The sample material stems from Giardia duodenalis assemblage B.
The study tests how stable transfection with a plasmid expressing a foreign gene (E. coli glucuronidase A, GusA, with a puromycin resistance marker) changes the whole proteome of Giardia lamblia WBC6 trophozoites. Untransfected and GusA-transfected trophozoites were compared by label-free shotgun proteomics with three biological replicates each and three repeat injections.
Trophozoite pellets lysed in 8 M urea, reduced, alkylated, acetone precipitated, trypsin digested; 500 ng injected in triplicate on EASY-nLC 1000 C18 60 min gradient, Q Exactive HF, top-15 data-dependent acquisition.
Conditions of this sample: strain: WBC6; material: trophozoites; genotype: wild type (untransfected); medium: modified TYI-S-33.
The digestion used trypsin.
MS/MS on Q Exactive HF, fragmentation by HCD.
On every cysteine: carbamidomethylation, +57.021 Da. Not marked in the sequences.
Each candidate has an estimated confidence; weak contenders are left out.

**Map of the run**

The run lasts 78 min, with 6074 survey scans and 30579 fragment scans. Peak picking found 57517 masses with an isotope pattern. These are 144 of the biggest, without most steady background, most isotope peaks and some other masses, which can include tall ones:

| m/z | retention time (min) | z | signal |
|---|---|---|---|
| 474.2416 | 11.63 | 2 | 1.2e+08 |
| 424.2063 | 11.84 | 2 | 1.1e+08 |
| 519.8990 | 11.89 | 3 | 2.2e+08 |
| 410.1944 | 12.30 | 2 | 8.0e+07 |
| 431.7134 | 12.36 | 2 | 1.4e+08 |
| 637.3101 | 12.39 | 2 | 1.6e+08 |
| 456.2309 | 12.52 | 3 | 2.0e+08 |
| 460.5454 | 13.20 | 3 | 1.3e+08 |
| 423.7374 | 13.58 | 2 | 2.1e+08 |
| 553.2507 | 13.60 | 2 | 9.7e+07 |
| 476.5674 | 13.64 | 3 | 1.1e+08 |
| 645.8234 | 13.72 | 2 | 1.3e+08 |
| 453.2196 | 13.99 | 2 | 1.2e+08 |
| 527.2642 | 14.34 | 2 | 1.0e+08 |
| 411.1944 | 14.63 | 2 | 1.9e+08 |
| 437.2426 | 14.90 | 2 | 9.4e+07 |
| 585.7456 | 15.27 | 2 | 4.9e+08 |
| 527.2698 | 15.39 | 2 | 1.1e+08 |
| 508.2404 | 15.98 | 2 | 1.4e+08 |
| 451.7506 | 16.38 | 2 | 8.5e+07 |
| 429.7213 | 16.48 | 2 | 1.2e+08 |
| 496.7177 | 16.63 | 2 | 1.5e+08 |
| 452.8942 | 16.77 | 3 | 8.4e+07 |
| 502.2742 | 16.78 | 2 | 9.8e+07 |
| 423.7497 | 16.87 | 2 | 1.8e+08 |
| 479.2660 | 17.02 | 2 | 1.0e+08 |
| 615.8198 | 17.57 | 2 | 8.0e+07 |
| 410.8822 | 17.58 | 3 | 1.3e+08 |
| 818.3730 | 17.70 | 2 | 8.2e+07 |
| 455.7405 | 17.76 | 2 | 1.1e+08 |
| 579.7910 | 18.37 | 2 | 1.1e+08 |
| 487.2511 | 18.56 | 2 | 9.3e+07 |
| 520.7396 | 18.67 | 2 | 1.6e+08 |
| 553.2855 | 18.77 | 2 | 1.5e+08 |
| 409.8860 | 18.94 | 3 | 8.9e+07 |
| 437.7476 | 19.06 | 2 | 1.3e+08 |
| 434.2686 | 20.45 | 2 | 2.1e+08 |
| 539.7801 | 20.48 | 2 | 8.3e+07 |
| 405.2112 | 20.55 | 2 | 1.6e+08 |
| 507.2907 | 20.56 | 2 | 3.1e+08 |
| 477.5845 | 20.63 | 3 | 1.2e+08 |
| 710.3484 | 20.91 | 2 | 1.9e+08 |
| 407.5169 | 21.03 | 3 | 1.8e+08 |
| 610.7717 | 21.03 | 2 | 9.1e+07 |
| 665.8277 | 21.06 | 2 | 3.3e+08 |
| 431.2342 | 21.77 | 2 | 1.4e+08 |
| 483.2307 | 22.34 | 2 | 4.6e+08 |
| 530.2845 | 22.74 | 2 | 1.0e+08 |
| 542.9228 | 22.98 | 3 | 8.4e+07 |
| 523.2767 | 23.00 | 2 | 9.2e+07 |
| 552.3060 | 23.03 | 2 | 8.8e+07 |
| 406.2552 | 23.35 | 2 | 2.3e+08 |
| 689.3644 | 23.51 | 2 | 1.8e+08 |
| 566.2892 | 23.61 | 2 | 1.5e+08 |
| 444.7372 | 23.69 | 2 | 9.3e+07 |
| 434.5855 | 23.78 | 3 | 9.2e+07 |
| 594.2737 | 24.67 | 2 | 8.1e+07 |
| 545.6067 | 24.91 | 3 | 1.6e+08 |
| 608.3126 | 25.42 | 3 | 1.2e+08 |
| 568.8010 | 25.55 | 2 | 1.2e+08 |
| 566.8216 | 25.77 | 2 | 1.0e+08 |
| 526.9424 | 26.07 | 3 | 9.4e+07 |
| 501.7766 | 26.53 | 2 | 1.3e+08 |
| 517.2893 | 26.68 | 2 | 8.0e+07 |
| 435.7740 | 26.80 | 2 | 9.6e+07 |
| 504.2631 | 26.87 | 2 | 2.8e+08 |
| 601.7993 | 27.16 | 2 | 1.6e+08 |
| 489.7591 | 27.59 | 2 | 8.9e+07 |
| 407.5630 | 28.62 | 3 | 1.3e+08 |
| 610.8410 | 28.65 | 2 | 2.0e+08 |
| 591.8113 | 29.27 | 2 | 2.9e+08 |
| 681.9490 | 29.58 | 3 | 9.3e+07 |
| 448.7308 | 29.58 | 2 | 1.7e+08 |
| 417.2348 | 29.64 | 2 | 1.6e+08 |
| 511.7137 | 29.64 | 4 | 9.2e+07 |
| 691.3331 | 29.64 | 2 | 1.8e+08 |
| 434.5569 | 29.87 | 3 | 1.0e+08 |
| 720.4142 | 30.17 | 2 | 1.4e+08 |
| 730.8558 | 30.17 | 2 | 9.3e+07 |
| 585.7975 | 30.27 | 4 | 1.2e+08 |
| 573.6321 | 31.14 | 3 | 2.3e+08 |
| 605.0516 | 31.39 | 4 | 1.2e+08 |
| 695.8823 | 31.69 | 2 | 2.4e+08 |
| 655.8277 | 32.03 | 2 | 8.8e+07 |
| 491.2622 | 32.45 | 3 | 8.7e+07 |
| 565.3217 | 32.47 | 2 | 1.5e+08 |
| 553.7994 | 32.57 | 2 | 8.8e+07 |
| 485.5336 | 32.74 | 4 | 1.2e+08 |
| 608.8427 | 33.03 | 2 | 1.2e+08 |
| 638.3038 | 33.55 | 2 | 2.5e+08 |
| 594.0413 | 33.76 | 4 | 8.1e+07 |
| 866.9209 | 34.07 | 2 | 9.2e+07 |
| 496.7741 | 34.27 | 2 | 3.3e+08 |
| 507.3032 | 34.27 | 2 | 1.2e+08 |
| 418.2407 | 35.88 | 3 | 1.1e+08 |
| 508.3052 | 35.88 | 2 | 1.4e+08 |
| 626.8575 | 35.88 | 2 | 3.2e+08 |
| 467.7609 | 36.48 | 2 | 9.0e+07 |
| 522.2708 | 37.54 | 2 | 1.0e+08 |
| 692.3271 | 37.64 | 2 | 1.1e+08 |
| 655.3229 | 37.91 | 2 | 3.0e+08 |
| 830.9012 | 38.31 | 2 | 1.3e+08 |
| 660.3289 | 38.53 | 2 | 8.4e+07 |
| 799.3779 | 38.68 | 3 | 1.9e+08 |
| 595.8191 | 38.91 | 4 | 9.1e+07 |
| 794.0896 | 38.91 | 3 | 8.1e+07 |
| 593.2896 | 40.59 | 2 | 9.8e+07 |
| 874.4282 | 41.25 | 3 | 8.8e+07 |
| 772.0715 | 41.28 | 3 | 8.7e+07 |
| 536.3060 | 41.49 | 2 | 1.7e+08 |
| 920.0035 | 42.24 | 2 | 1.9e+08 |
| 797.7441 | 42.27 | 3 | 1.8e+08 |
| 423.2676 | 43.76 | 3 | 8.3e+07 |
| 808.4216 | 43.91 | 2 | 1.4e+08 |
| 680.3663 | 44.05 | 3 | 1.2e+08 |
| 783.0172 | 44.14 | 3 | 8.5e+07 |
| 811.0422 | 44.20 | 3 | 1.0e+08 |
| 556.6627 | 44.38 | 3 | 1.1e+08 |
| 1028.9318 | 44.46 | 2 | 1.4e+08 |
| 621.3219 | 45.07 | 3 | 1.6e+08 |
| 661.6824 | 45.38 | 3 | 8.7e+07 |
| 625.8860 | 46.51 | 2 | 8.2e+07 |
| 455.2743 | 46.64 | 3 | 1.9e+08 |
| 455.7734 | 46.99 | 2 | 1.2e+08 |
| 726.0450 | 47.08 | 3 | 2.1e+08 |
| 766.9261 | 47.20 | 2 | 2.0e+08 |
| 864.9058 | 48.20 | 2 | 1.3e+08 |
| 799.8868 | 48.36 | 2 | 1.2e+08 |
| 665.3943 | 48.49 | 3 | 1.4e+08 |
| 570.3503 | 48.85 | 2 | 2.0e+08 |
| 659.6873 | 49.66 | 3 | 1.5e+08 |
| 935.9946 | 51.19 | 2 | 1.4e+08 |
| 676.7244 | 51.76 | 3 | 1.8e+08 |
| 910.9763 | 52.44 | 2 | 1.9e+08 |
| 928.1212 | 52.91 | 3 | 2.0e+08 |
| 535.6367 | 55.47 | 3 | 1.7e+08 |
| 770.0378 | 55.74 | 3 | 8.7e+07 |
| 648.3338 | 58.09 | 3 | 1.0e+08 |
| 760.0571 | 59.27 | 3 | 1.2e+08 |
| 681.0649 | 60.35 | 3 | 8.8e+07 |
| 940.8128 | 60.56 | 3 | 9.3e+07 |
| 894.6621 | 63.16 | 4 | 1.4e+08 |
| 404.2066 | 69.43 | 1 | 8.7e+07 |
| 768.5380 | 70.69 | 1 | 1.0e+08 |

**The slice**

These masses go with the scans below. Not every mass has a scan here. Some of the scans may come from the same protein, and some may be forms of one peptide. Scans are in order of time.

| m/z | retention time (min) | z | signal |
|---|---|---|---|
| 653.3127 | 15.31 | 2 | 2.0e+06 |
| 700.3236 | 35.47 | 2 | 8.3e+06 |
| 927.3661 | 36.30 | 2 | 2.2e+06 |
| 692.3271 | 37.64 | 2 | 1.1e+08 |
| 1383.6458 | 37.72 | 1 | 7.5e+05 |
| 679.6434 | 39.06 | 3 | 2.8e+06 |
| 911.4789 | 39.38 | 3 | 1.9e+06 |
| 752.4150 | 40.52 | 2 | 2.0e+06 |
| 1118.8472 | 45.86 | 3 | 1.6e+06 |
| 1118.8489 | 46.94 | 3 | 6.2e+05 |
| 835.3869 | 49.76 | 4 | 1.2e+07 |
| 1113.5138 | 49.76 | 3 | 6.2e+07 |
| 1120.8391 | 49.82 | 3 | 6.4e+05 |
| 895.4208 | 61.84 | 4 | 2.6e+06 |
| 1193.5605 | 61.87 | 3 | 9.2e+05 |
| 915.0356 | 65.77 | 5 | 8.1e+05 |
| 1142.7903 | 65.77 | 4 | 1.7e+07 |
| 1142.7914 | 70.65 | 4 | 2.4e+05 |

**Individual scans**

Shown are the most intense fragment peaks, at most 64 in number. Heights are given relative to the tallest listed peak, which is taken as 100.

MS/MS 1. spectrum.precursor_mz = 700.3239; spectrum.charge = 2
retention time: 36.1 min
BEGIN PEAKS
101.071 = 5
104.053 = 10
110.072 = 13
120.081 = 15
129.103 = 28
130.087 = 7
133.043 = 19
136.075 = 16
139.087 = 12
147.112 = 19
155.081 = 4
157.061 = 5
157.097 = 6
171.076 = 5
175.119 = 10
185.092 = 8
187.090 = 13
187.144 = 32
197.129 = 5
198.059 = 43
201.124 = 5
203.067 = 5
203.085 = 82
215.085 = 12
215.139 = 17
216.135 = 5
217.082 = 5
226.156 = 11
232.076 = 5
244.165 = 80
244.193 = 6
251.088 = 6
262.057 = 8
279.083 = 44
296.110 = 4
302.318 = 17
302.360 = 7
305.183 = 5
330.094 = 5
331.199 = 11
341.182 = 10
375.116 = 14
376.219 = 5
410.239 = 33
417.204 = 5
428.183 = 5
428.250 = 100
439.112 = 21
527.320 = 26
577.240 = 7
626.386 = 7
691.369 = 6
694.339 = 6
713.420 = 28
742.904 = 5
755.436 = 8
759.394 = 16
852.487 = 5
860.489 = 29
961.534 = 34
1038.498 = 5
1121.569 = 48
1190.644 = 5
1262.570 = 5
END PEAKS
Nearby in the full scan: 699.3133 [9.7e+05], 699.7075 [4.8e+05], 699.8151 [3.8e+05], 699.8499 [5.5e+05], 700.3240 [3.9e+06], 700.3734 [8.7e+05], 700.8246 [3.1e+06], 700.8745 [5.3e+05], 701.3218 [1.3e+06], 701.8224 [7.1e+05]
Putative peptide: MM[Oxidation]CTFSVVPSPK
Est. probability: 0.70
Alternative assignments: M[Oxidation]MCTFSVVPSPK, probability 0.25
From: Tubulin beta chain (QR46_4886, A0A132NM57)
Ion assignments under the best match: y1+ (147.112) | y2+ (244.165) | y3+ (331.199) | y4+ (428.250) | y5+ (527.320) | y6+ (626.386) | y7+ (713.420) | y8+ (860.489) | y9+ (961.534) | y10+ (1121.569) | b2+ (279.083) | b3+ (439.112) | y1-H2O+ (129.103) | y1-NH3+ (130.087) | y2-H2O+ (226.156) | y4-H2O+ (410.239) | y6-NH3++ (305.183) | b2-CH4SO+ (215.085) | b3-CH4SO+ (375.116) | a2+ (251.088) | internal PS-CO (157.097) | internal PS (185.092) | internal VP (197.129) | M immonium (104.053) | F immonium (120.081) | C(cam) immonium (133.043)

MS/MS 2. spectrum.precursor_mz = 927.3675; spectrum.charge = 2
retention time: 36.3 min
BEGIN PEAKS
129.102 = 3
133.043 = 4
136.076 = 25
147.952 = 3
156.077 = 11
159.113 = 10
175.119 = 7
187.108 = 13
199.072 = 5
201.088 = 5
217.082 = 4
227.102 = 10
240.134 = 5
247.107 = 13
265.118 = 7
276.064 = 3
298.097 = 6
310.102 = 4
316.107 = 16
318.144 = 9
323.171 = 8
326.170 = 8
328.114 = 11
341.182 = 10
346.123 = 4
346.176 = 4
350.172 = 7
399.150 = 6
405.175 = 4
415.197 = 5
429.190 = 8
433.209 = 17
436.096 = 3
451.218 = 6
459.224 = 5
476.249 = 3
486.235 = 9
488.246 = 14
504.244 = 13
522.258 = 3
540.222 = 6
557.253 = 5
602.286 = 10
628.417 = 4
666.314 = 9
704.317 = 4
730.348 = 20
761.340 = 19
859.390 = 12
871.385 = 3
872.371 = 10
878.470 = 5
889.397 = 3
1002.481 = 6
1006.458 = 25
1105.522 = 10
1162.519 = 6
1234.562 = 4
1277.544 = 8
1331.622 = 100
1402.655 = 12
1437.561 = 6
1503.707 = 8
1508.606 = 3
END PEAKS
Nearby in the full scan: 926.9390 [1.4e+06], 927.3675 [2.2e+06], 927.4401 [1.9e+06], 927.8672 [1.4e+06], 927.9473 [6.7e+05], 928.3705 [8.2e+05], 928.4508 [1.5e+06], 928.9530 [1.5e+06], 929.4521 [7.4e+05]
Putative peptide: ESEACDCLQGFQICH
Est. probability: 0.99
From: Tubulin beta chain (QR46_4886, A0A132NM57)
Ion assignments: y1+ (156.077) | y2+ (316.107) | y3+ (429.190) | y4+ (557.253) | y5+ (704.317) | y6+ (761.340) | y7+ (889.397) | y8+ (1002.481) | y9+ (1162.519) | y10+ (1277.544) | y11+ (1437.561) | y12+ (1508.606) | b2+ (217.082) | b3+ (346.123) | y2-H2O+ (298.097) | y4-NH3+ (540.222) | y7-NH3+ (872.371) | b2-H2O+ (199.072) | b3-H2O+ (328.114) | b4-H2O+ (399.150) | internal CDC (436.096) | C(cam) immonium (133.043)

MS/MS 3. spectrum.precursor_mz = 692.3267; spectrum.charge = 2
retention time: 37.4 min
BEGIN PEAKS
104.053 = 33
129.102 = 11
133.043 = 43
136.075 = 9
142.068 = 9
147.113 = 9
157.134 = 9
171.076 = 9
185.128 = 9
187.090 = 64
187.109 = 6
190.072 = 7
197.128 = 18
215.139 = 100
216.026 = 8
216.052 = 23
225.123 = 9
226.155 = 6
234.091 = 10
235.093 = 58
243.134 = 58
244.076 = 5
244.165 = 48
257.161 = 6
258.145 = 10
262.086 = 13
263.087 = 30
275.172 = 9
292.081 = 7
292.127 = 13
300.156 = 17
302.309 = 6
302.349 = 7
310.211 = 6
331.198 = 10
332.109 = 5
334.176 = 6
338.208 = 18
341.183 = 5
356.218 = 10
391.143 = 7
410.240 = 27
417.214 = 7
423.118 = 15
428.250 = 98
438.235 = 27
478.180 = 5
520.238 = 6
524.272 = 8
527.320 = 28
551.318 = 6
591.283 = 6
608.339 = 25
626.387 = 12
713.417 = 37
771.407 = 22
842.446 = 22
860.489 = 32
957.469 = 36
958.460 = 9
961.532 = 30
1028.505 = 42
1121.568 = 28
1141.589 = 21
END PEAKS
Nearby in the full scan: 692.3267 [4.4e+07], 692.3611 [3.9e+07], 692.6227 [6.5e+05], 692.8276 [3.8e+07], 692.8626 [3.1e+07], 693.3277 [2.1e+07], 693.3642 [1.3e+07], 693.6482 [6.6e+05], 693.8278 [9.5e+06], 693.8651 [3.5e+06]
Putative peptide: MMCTFSVVPSPK
Est. probability: 0.99
From: Tubulin beta chain (QR46_4886, A0A132NM57)
Ion assignments: y1+ (147.113) | y2+ (244.165) | y3+ (331.198) | y4+ (428.250) | y5+ (527.320) | y6+ (626.387) | y7+ (713.417) | y8+ (860.489) | y9+ (961.532) | y10+ (1121.568) | b2+ (263.087) | b3+ (423.118) | y1-H2O+ (129.102) | y2-H2O+ (226.155) | y4-H2O+ (410.240) | a2+ (235.093) | internal FSV (334.176) | M immonium (104.053) | C(cam) immonium (133.043)
Further peaks fit a co-eluting peptide: EIIADAYGLYQK/2 at m/z 692.36, with b2+ (243.134) | y2+ (275.172) | b3+ (356.218) | y3+ (438.235) | y4+ (551.318) | y5+ (608.339) | y6+ (771.407) | y7+ (842.446) | y8+ (957.469) | y9+ (1028.505) | y10+ (1141.589)

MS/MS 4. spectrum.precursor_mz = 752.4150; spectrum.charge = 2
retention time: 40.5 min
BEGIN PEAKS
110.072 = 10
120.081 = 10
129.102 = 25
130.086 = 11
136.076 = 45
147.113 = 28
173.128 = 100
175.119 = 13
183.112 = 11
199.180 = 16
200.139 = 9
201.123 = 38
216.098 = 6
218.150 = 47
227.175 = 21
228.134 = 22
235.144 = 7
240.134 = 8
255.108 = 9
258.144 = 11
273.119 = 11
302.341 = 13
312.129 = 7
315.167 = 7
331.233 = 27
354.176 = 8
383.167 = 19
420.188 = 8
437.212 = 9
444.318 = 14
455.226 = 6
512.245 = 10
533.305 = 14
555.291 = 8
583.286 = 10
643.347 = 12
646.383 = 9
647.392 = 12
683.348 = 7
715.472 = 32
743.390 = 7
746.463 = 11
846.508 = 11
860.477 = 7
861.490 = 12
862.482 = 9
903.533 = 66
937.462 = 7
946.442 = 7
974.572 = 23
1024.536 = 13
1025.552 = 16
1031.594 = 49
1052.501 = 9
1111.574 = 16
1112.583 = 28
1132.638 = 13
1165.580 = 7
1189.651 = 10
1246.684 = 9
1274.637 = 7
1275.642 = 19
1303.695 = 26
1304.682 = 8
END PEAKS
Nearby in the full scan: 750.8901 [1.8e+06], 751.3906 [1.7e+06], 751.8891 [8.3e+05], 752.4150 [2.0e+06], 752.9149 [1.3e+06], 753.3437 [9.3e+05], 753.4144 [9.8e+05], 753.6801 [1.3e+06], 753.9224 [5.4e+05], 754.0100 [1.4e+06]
Putative peptide: SLGGGTGAGMGTLLIAK
Est. probability: 0.99
From: Tubulin beta chain (QR46_4886, A0A132NM57)
Ion assignments: y1+ (147.113) | y2+ (218.150) | y3+ (331.233) | y4+ (444.318) | y7+ (715.472) | y8+ (846.508) | y9+ (903.533) | y10+ (974.572) | y11+ (1031.594) | y12+ (1132.638) | y13+ (1189.651) | y14+ (1246.684) | y15+ (1303.695) | b2+ (201.123) | b3+ (258.144) | b4+ (315.167) | y1-H2O+ (129.102) | y1-NH3+ (130.086) | y2-H2O+ (200.139) | y15-H2O++ (643.347) | b2-H2O+ (183.112) | b3-H2O+ (240.134) | b5-H2O+ (354.176) | b6-H2O+ (455.226) | b7-H2O+ (512.245) | b8-H2O+ (583.286) | a2+ (173.128) | internal LL-CO (199.180) | internal GGT (216.098) | internal LL (227.175) | internal LGG (228.134) | internal GGGT (273.119)

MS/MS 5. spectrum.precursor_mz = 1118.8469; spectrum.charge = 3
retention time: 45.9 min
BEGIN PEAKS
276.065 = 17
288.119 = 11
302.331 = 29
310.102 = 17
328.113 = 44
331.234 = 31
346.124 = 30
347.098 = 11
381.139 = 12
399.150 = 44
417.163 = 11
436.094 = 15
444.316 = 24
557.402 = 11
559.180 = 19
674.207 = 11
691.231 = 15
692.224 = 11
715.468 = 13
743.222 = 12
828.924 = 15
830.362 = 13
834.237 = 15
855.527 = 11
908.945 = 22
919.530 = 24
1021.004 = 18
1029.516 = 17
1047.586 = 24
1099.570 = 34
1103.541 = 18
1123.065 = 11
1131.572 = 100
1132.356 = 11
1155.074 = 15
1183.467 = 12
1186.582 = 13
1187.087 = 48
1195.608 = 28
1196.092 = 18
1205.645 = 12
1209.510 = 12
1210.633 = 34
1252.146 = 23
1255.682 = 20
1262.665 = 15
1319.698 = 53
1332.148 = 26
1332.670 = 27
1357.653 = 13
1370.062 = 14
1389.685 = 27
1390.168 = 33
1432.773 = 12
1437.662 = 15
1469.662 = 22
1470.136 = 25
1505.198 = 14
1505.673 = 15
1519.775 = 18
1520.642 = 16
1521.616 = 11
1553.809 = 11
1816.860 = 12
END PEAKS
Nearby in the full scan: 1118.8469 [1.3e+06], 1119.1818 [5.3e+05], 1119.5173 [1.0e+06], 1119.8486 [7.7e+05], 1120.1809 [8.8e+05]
Relative to scan 4, the neutral mass is about 1850.70 Da heavier. The peaks in common include that scan's y3+, y4+ and y7+.
Putative peptide: ESEACDCLQGFQICHSLGGGTGAGM[Oxidation]GTLLIAK
Est. probability: 0.99
From: Tubulin beta chain (QR46_4886, A0A132NM57)
Ion assignments: y3+ (331.234) | y4+ (444.316) | y5+ (557.402) | y7+ (715.468) | y9+ (919.530) | y11+ (1047.586) | y13+ (1205.645) | y14+ (1262.665) | y15+ (1319.698) | y16+ (1432.773) | y19++ (908.945) | y21++ (1029.516) | y23++ (1131.572) | y24++ (1195.608) | y25++ (1252.146) | y26++ (1332.148) | y27++ (1389.685) | y28++ (1469.662) | y29++ (1505.198) | b3+ (346.124) | b4+ (417.163) | b6+ (692.224) | y9-CH4SO+ (855.527) | y21-NH3++ (1021.004) | y23-CH4SO++ (1099.570) | y23-NH3++ (1123.065) | y24-H2O++ (1186.582) | y24-NH3++ (1187.087) | b3-H2O+ (328.113) | b4-H2O+ (399.150) | b5-H2O+ (559.180) | b6-H2O+ (674.207) | b7-H2O+ (834.237) | b13-H2O+ (1520.642) | b13-NH3+ (1521.616) | b23-H2O++ (1209.510) | internal CD (276.065) | internal SEA (288.119) | internal CDC (436.094)

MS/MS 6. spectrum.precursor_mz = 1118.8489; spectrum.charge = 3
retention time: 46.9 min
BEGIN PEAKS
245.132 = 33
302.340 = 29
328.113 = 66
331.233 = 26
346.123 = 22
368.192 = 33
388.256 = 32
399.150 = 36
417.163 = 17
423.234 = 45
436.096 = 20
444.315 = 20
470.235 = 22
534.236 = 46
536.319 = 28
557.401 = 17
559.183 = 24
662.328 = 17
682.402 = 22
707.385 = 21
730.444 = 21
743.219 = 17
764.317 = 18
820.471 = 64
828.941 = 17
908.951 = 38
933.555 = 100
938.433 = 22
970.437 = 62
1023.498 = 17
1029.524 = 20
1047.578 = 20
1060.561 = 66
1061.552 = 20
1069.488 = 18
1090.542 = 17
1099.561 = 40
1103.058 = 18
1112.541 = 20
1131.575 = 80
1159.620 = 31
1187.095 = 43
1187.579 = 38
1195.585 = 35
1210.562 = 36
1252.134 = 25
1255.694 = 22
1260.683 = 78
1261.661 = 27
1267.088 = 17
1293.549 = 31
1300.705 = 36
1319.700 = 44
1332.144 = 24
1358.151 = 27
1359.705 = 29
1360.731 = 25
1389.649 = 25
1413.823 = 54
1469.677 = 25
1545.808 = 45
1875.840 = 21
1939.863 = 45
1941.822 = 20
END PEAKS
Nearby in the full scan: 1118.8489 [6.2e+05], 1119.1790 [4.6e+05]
The same precursor as scan 5. Recurring here: scan 5's y15+, y19++, y21++, y23++, y24++, y25++, y26++ and y28++.
Putative peptide: ESEACDCLQGFQICHSLGGGTGAGM[Oxidation]GTLLIAK
Est. probability: 0.99
From: Tubulin beta chain (QR46_4886, A0A132NM57)
Ion assignments: y3+ (331.233) | y4+ (444.315) | y5+ (557.401) | y11+ (1047.578) | y15+ (1319.700) | y18++ (828.941) | y19++ (908.951) | y21++ (1029.524) | y22++ (1103.058) | y23++ (1131.575) | y24++ (1195.585) | y25++ (1252.134) | y26++ (1332.144) | y27++ (1389.649) | y28++ (1469.677) | b3+ (346.123) | b4+ (417.163) | y15-CH4SO+ (1255.694) | y24-NH3++ (1187.095) | b3-H2O+ (328.113) | b4-H2O+ (399.150) | b5-H2O+ (559.183) | internal CDC (436.096)

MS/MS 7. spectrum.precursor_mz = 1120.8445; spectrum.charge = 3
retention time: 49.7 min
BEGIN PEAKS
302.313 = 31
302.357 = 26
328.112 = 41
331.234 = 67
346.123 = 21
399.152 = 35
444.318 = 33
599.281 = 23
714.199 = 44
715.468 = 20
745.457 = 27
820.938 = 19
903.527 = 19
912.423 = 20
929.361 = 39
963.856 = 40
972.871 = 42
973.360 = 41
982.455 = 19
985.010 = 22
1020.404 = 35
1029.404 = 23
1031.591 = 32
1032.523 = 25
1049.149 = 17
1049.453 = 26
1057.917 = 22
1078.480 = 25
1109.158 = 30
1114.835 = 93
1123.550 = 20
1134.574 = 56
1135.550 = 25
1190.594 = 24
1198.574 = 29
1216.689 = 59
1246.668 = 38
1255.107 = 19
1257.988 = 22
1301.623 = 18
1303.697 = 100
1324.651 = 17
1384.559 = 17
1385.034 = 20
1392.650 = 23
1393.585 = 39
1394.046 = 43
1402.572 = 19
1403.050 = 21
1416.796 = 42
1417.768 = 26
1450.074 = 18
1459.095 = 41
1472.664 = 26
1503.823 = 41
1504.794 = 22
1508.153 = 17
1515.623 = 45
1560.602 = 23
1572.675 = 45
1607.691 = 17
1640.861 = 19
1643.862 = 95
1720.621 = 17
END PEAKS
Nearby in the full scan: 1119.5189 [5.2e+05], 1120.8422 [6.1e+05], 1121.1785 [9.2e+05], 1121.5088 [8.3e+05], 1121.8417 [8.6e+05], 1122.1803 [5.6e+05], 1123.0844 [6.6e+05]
Putative peptide: not identified

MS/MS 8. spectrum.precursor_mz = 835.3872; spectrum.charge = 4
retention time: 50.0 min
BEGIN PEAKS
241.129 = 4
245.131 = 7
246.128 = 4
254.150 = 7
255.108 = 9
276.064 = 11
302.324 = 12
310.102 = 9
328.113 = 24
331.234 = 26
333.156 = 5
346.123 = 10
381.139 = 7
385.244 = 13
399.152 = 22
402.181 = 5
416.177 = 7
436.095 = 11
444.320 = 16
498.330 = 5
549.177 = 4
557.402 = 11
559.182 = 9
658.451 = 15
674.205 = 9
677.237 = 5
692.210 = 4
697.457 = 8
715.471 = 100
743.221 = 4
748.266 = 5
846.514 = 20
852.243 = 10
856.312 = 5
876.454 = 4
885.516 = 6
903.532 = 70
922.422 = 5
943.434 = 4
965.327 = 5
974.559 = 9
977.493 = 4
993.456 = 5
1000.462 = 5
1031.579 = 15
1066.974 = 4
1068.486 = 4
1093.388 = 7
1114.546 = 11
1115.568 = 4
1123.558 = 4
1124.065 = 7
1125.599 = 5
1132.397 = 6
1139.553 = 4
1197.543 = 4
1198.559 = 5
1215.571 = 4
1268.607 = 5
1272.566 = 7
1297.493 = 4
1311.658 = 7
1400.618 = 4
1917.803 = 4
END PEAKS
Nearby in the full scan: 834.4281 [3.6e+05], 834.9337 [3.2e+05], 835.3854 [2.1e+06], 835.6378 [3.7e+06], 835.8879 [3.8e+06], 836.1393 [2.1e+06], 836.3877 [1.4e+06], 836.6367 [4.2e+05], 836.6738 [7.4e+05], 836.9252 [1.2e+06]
Against scan 5, this peptide measures about 16.00 Da lighter. Shared peaks include scan 5's b3+, b6+, y3+, y4+, y5+ and y7+. Moved by the same mass, divided by the ion's charge: that scan's y9+ to 903.532, y11+ to 1031.579, y23++ to 1123.558.
Putative peptide: ESEACDCLQGFQICHSLGGGTGAGMGTLLIAK
Est. probability: 0.90
From: Tubulin beta chain (QR46_4886, A0A132NM57)
Ion assignments: y3+ (331.234) | y4+ (444.320) | y5+ (557.402) | y6+ (658.451) | y7+ (715.471) | y8+ (846.514) | y9+ (903.532) | y10+ (974.559) | y11+ (1031.579) | y23++ (1123.558) | b3+ (346.123) | b6+ (692.210) | b7+ (852.243) | b8+ (965.327) | b9+ (1093.388) | b11+ (1297.493) | y7-H2O+ (697.457) | y9-H2O+ (885.516) | b3-H2O+ (328.113) | b4-H2O+ (399.152) | b5-H2O+ (559.182) | b6-H2O+ (674.205) | b10-H2O+ (1132.397) | internal CD (276.064) | internal QGF (333.156) | internal GTLL (385.244) | internal CLQ (402.181) | internal CDC (436.095) | internal CDCL (549.177) | y23++ isotope (1124.065)

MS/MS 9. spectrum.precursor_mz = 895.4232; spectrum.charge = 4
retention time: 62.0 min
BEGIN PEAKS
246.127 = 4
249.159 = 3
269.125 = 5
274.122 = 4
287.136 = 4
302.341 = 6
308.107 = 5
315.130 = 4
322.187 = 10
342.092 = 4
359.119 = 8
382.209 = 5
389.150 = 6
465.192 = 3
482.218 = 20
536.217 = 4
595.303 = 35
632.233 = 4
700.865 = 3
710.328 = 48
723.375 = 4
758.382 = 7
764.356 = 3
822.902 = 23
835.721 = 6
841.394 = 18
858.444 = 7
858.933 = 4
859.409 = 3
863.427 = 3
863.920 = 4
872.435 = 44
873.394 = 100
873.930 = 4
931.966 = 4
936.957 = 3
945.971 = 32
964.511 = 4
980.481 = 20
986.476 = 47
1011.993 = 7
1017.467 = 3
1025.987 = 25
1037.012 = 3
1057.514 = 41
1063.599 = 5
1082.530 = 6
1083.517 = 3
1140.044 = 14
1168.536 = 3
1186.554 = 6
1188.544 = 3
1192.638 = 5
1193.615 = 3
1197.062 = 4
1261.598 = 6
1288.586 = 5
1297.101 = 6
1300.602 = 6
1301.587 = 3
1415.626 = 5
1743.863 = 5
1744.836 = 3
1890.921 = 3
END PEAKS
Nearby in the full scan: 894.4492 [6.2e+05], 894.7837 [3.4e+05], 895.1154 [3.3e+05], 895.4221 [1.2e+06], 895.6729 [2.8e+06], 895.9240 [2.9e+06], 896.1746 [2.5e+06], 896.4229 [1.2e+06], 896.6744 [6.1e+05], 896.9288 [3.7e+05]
Putative peptide: NATLSVHQLVEHADEVFCIDNEALYDICFR
Est. probability: 0.99
From: Tubulin beta chain (QR46_4886, A0A132NM57)
Ion assignments: y2+ (322.187) | y3+ (482.218) | y4+ (595.303) | y5+ (710.328) | y6+ (873.394) | y7+ (986.476) | y8+ (1057.514) | y9+ (1186.554) | y10+ (1300.602) | y11+ (1415.626) | b3+ (287.136) | b7+ (723.375) | b9+ (964.511) | b10+ (1063.599) | b11+ (1192.638) | b13++ (700.865) | b14++ (758.382) | b15++ (822.902) | b16+ (1743.863) | b16++ (872.435) | b17+ (1890.921) | b17++ (945.971) | b18++ (1025.987) | b19++ (1082.530) | b20++ (1140.044) | b21++ (1197.062) | b22++ (1261.598) | b22+++ (841.394) | b23++ (1297.101) | y3-NH3+ (465.192) | y9-H2O+ (1168.536) | b3-H2O+ (269.125) | b4-H2O+ (382.209) | b16-H2O++ (863.427) | b16-NH3++ (863.920) | b17-H2O++ (936.957) | b18-NH3++ (1017.467) | b21-NH3++ (1188.544) | b23-NH3++ (1288.586) | internal CI-CO (246.127) | internal CI (274.122) | internal FC (308.107) | internal NEA (315.130) | internal DNE (359.119) | internal CID (389.150) | internal EVFC (536.217)

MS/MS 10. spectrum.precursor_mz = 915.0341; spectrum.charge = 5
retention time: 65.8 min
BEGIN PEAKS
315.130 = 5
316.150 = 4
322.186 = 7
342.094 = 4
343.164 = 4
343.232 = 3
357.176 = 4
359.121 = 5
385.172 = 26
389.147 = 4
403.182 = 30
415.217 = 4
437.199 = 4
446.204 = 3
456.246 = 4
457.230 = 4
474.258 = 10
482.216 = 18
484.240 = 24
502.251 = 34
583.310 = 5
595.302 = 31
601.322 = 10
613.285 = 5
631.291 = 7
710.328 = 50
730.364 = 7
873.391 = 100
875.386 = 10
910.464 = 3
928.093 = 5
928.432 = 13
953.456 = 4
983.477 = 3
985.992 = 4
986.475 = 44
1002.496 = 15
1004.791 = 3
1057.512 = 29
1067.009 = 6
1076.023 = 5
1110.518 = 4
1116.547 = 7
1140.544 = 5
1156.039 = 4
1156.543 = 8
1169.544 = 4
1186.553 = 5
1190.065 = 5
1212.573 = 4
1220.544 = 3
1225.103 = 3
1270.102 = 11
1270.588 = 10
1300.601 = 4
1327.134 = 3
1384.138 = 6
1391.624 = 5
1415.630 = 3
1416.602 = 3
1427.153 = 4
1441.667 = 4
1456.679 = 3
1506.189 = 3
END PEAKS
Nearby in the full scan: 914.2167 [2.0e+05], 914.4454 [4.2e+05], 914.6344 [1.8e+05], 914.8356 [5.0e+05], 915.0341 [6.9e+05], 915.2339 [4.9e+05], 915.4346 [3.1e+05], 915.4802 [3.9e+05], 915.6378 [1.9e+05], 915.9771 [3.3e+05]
Putative peptide: VSDTVVEPYNATLSVHQLVEHADEVFCIDNEALYDICFR as its M+3 isotope
Est. probability: 0.70
Alternative assignments: VSDTVVEPYN[Deamidated]ATLSVHQLVEHADEVFCIDNEALYDICFR as its M+2 isotope, probability 0.15
From: Tubulin beta chain (QR46_4886, A0A132NM57)
Ion assignments under the best match: y2+ (322.186) | y3+ (482.216) | y4+ (595.302) | y5+ (710.328) | y6+ (873.391) | y6++ (437.199) | y7+ (986.475) | y8+ (1057.512) | y9+ (1186.553) | y10+ (1300.601) | y11+ (1415.630) | b4+ (403.182) | b5+ (502.251) | b6+ (601.322) | b7+ (730.364) | b4-H2O+ (385.172) | b5-H2O+ (484.240) | b6-H2O+ (583.310) | a5+ (474.258) | internal NEA (315.130) | internal DTV (316.150) | internal DNE (359.121) | internal CID (389.147) | internal DTVV (415.217) | internal PYNA (446.204)

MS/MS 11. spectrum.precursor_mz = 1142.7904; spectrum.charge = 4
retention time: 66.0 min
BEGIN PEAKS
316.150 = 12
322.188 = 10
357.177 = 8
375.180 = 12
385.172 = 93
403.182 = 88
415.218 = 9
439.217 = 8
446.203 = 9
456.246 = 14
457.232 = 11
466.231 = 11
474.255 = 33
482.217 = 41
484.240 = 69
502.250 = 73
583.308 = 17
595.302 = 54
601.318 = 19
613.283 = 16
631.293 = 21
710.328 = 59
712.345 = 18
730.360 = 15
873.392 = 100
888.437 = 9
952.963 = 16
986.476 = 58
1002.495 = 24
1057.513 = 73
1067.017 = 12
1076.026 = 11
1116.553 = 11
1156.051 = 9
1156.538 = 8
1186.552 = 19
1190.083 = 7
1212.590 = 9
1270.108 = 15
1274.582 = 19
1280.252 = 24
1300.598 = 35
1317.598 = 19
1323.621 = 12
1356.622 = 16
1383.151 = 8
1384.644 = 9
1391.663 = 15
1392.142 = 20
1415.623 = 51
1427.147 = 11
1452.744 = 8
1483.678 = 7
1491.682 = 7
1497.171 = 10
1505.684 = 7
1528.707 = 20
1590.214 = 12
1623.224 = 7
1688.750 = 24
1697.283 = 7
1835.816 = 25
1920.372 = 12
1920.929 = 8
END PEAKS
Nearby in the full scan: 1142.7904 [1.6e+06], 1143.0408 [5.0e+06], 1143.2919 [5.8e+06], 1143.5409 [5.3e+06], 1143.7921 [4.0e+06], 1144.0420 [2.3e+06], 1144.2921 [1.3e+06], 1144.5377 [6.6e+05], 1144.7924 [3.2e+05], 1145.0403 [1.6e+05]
Compared with scan 9, the neutral mass is about 989.47 Da heavier. Shared peaks include scan 9's y4+, y5+, y6+, y7+, y8+, y9+, y10+ and y11+.
Putative peptide: VSDTVVEPYNATLSVHQLVEHADEVFCIDNEALYDICFR
Est. probability: 0.99
From: Tubulin beta chain (QR46_4886, A0A132NM57)
Ion assignments: y2+ (322.188) | y3+ (482.217) | y4+ (595.302) | y5+ (710.328) | y6+ (873.392) | y7+ (986.476) | y8+ (1057.513) | y9+ (1186.552) | y10+ (1300.598) | y11+ (1415.623) | y12+ (1528.707) | y13+ (1688.750) | y14+ (1835.816) | y24++ (1497.171) | y28++ (1697.283) | b4+ (403.182) | b5+ (502.250) | b6+ (601.318) | b7+ (730.360) | b4-H2O+ (385.172) | b5-H2O+ (484.240) | b6-H2O+ (583.308) | b7-H2O+ (712.345) | a5+ (474.255) | internal DTV (316.150) | internal DTVV (415.218) | internal PYNA (446.203)

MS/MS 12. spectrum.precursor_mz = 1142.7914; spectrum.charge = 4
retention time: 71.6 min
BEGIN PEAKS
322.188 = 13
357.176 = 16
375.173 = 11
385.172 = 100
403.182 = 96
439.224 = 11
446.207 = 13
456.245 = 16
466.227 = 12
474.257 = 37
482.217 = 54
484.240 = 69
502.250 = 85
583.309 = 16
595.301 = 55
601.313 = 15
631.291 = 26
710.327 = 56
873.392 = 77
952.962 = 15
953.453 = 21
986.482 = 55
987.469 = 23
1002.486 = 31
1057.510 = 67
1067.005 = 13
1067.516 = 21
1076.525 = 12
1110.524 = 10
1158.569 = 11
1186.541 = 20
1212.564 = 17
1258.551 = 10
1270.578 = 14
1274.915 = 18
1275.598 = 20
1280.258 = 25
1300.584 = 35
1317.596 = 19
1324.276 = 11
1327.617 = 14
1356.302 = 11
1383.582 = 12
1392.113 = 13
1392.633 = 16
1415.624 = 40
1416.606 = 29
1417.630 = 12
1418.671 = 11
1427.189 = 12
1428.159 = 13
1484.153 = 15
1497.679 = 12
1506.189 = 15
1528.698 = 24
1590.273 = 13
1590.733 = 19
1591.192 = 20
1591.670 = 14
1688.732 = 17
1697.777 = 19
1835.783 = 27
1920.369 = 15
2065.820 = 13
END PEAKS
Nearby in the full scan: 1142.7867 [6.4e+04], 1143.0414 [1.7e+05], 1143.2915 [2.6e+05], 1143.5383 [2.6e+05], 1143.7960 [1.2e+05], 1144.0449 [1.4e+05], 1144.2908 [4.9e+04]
Same precursor as scan 11, but 6 min later. Shared peaks include scan 11's y7+, y8+, y9+, y10+, y11+, y12+, y13+ and y14+.
Putative peptide: VSDTVVEPYNATLSVHQLVEHADEVFCIDNEALYDICFR
Est. probability: 0.90
From: Tubulin beta chain (QR46_4886, A0A132NM57)
Ion assignments: y2+ (322.188) | y3+ (482.217) | y4+ (595.301) | y5+ (710.327) | y6+ (873.392) | y7+ (986.482) | y8+ (1057.510) | y9+ (1186.541) | y10+ (1300.584) | y11+ (1415.624) | y12+ (1528.698) | y13+ (1688.732) | y14+ (1835.783) | y20++ (1258.551) | y32+++ (1280.258) | y34+++ (1356.302) | b4+ (403.182) | b5+ (502.250) | b6+ (601.313) | b4-H2O+ (385.172) | b5-H2O+ (484.240) | b6-H2O+ (583.309) | a5+ (474.257)

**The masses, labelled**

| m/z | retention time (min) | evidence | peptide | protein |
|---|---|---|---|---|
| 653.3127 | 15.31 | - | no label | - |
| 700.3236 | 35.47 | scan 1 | MM[Oxidation]CTFSVVPSPK (site uncertain) | Tubulin beta chain (A0A132NM57) |
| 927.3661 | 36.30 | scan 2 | ESEACDCLQGFQICH | Tubulin beta chain (A0A132NM57) |
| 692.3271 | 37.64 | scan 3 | MMCTFSVVPSPK | Tubulin beta chain (A0A132NM57) |
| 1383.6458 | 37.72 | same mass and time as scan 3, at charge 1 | MMCTFSVVPSPK | Tubulin beta chain (A0A132NM57) |
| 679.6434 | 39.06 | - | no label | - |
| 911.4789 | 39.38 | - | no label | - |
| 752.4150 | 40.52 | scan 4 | SLGGGTGAGMGTLLIAK | Tubulin beta chain (A0A132NM57) |
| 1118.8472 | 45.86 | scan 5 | ESEACDCLQGFQICHSLGGGTGAGM[Oxidation]GTLLIAK | Tubulin beta chain (A0A132NM57) |
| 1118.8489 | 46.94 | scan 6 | ESEACDCLQGFQICHSLGGGTGAGM[Oxidation]GTLLIAK | Tubulin beta chain (A0A132NM57) |
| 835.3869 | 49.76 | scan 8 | ESEACDCLQGFQICHSLGGGTGAGMGTLLIAK | Tubulin beta chain (A0A132NM57) |
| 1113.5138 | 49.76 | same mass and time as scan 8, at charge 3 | ESEACDCLQGFQICHSLGGGTGAGMGTLLIAK | Tubulin beta chain (A0A132NM57) |
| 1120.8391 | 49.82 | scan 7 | no label | - |
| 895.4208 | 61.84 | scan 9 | NATLSVHQLVEHADEVFCIDNEALYDICFR | Tubulin beta chain (A0A132NM57) |
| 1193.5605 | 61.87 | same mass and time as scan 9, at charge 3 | NATLSVHQLVEHADEVFCIDNEALYDICFR | Tubulin beta chain (A0A132NM57) |
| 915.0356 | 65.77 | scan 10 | VSDTVVEPYNATLSVHQLVEHADEVFCIDNEALYDICFR as its M+3 isotope (uncertain) | Tubulin beta chain (A0A132NM57) |
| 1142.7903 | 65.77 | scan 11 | VSDTVVEPYNATLSVHQLVEHADEVFCIDNEALYDICFR | Tubulin beta chain (A0A132NM57) |
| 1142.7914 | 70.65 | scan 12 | VSDTVVEPYNATLSVHQLVEHADEVFCIDNEALYDICFR | Tubulin beta chain (A0A132NM57) |

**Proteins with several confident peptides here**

- Scans 1, 2, 3, 4, 5, 6, 8, 9, 10, 11 and 12: 6 peptides of Tubulin beta chain (QR46_4886, A0A132NM57). These scans cover residues 123-154 and 163-213 of its 447 residues.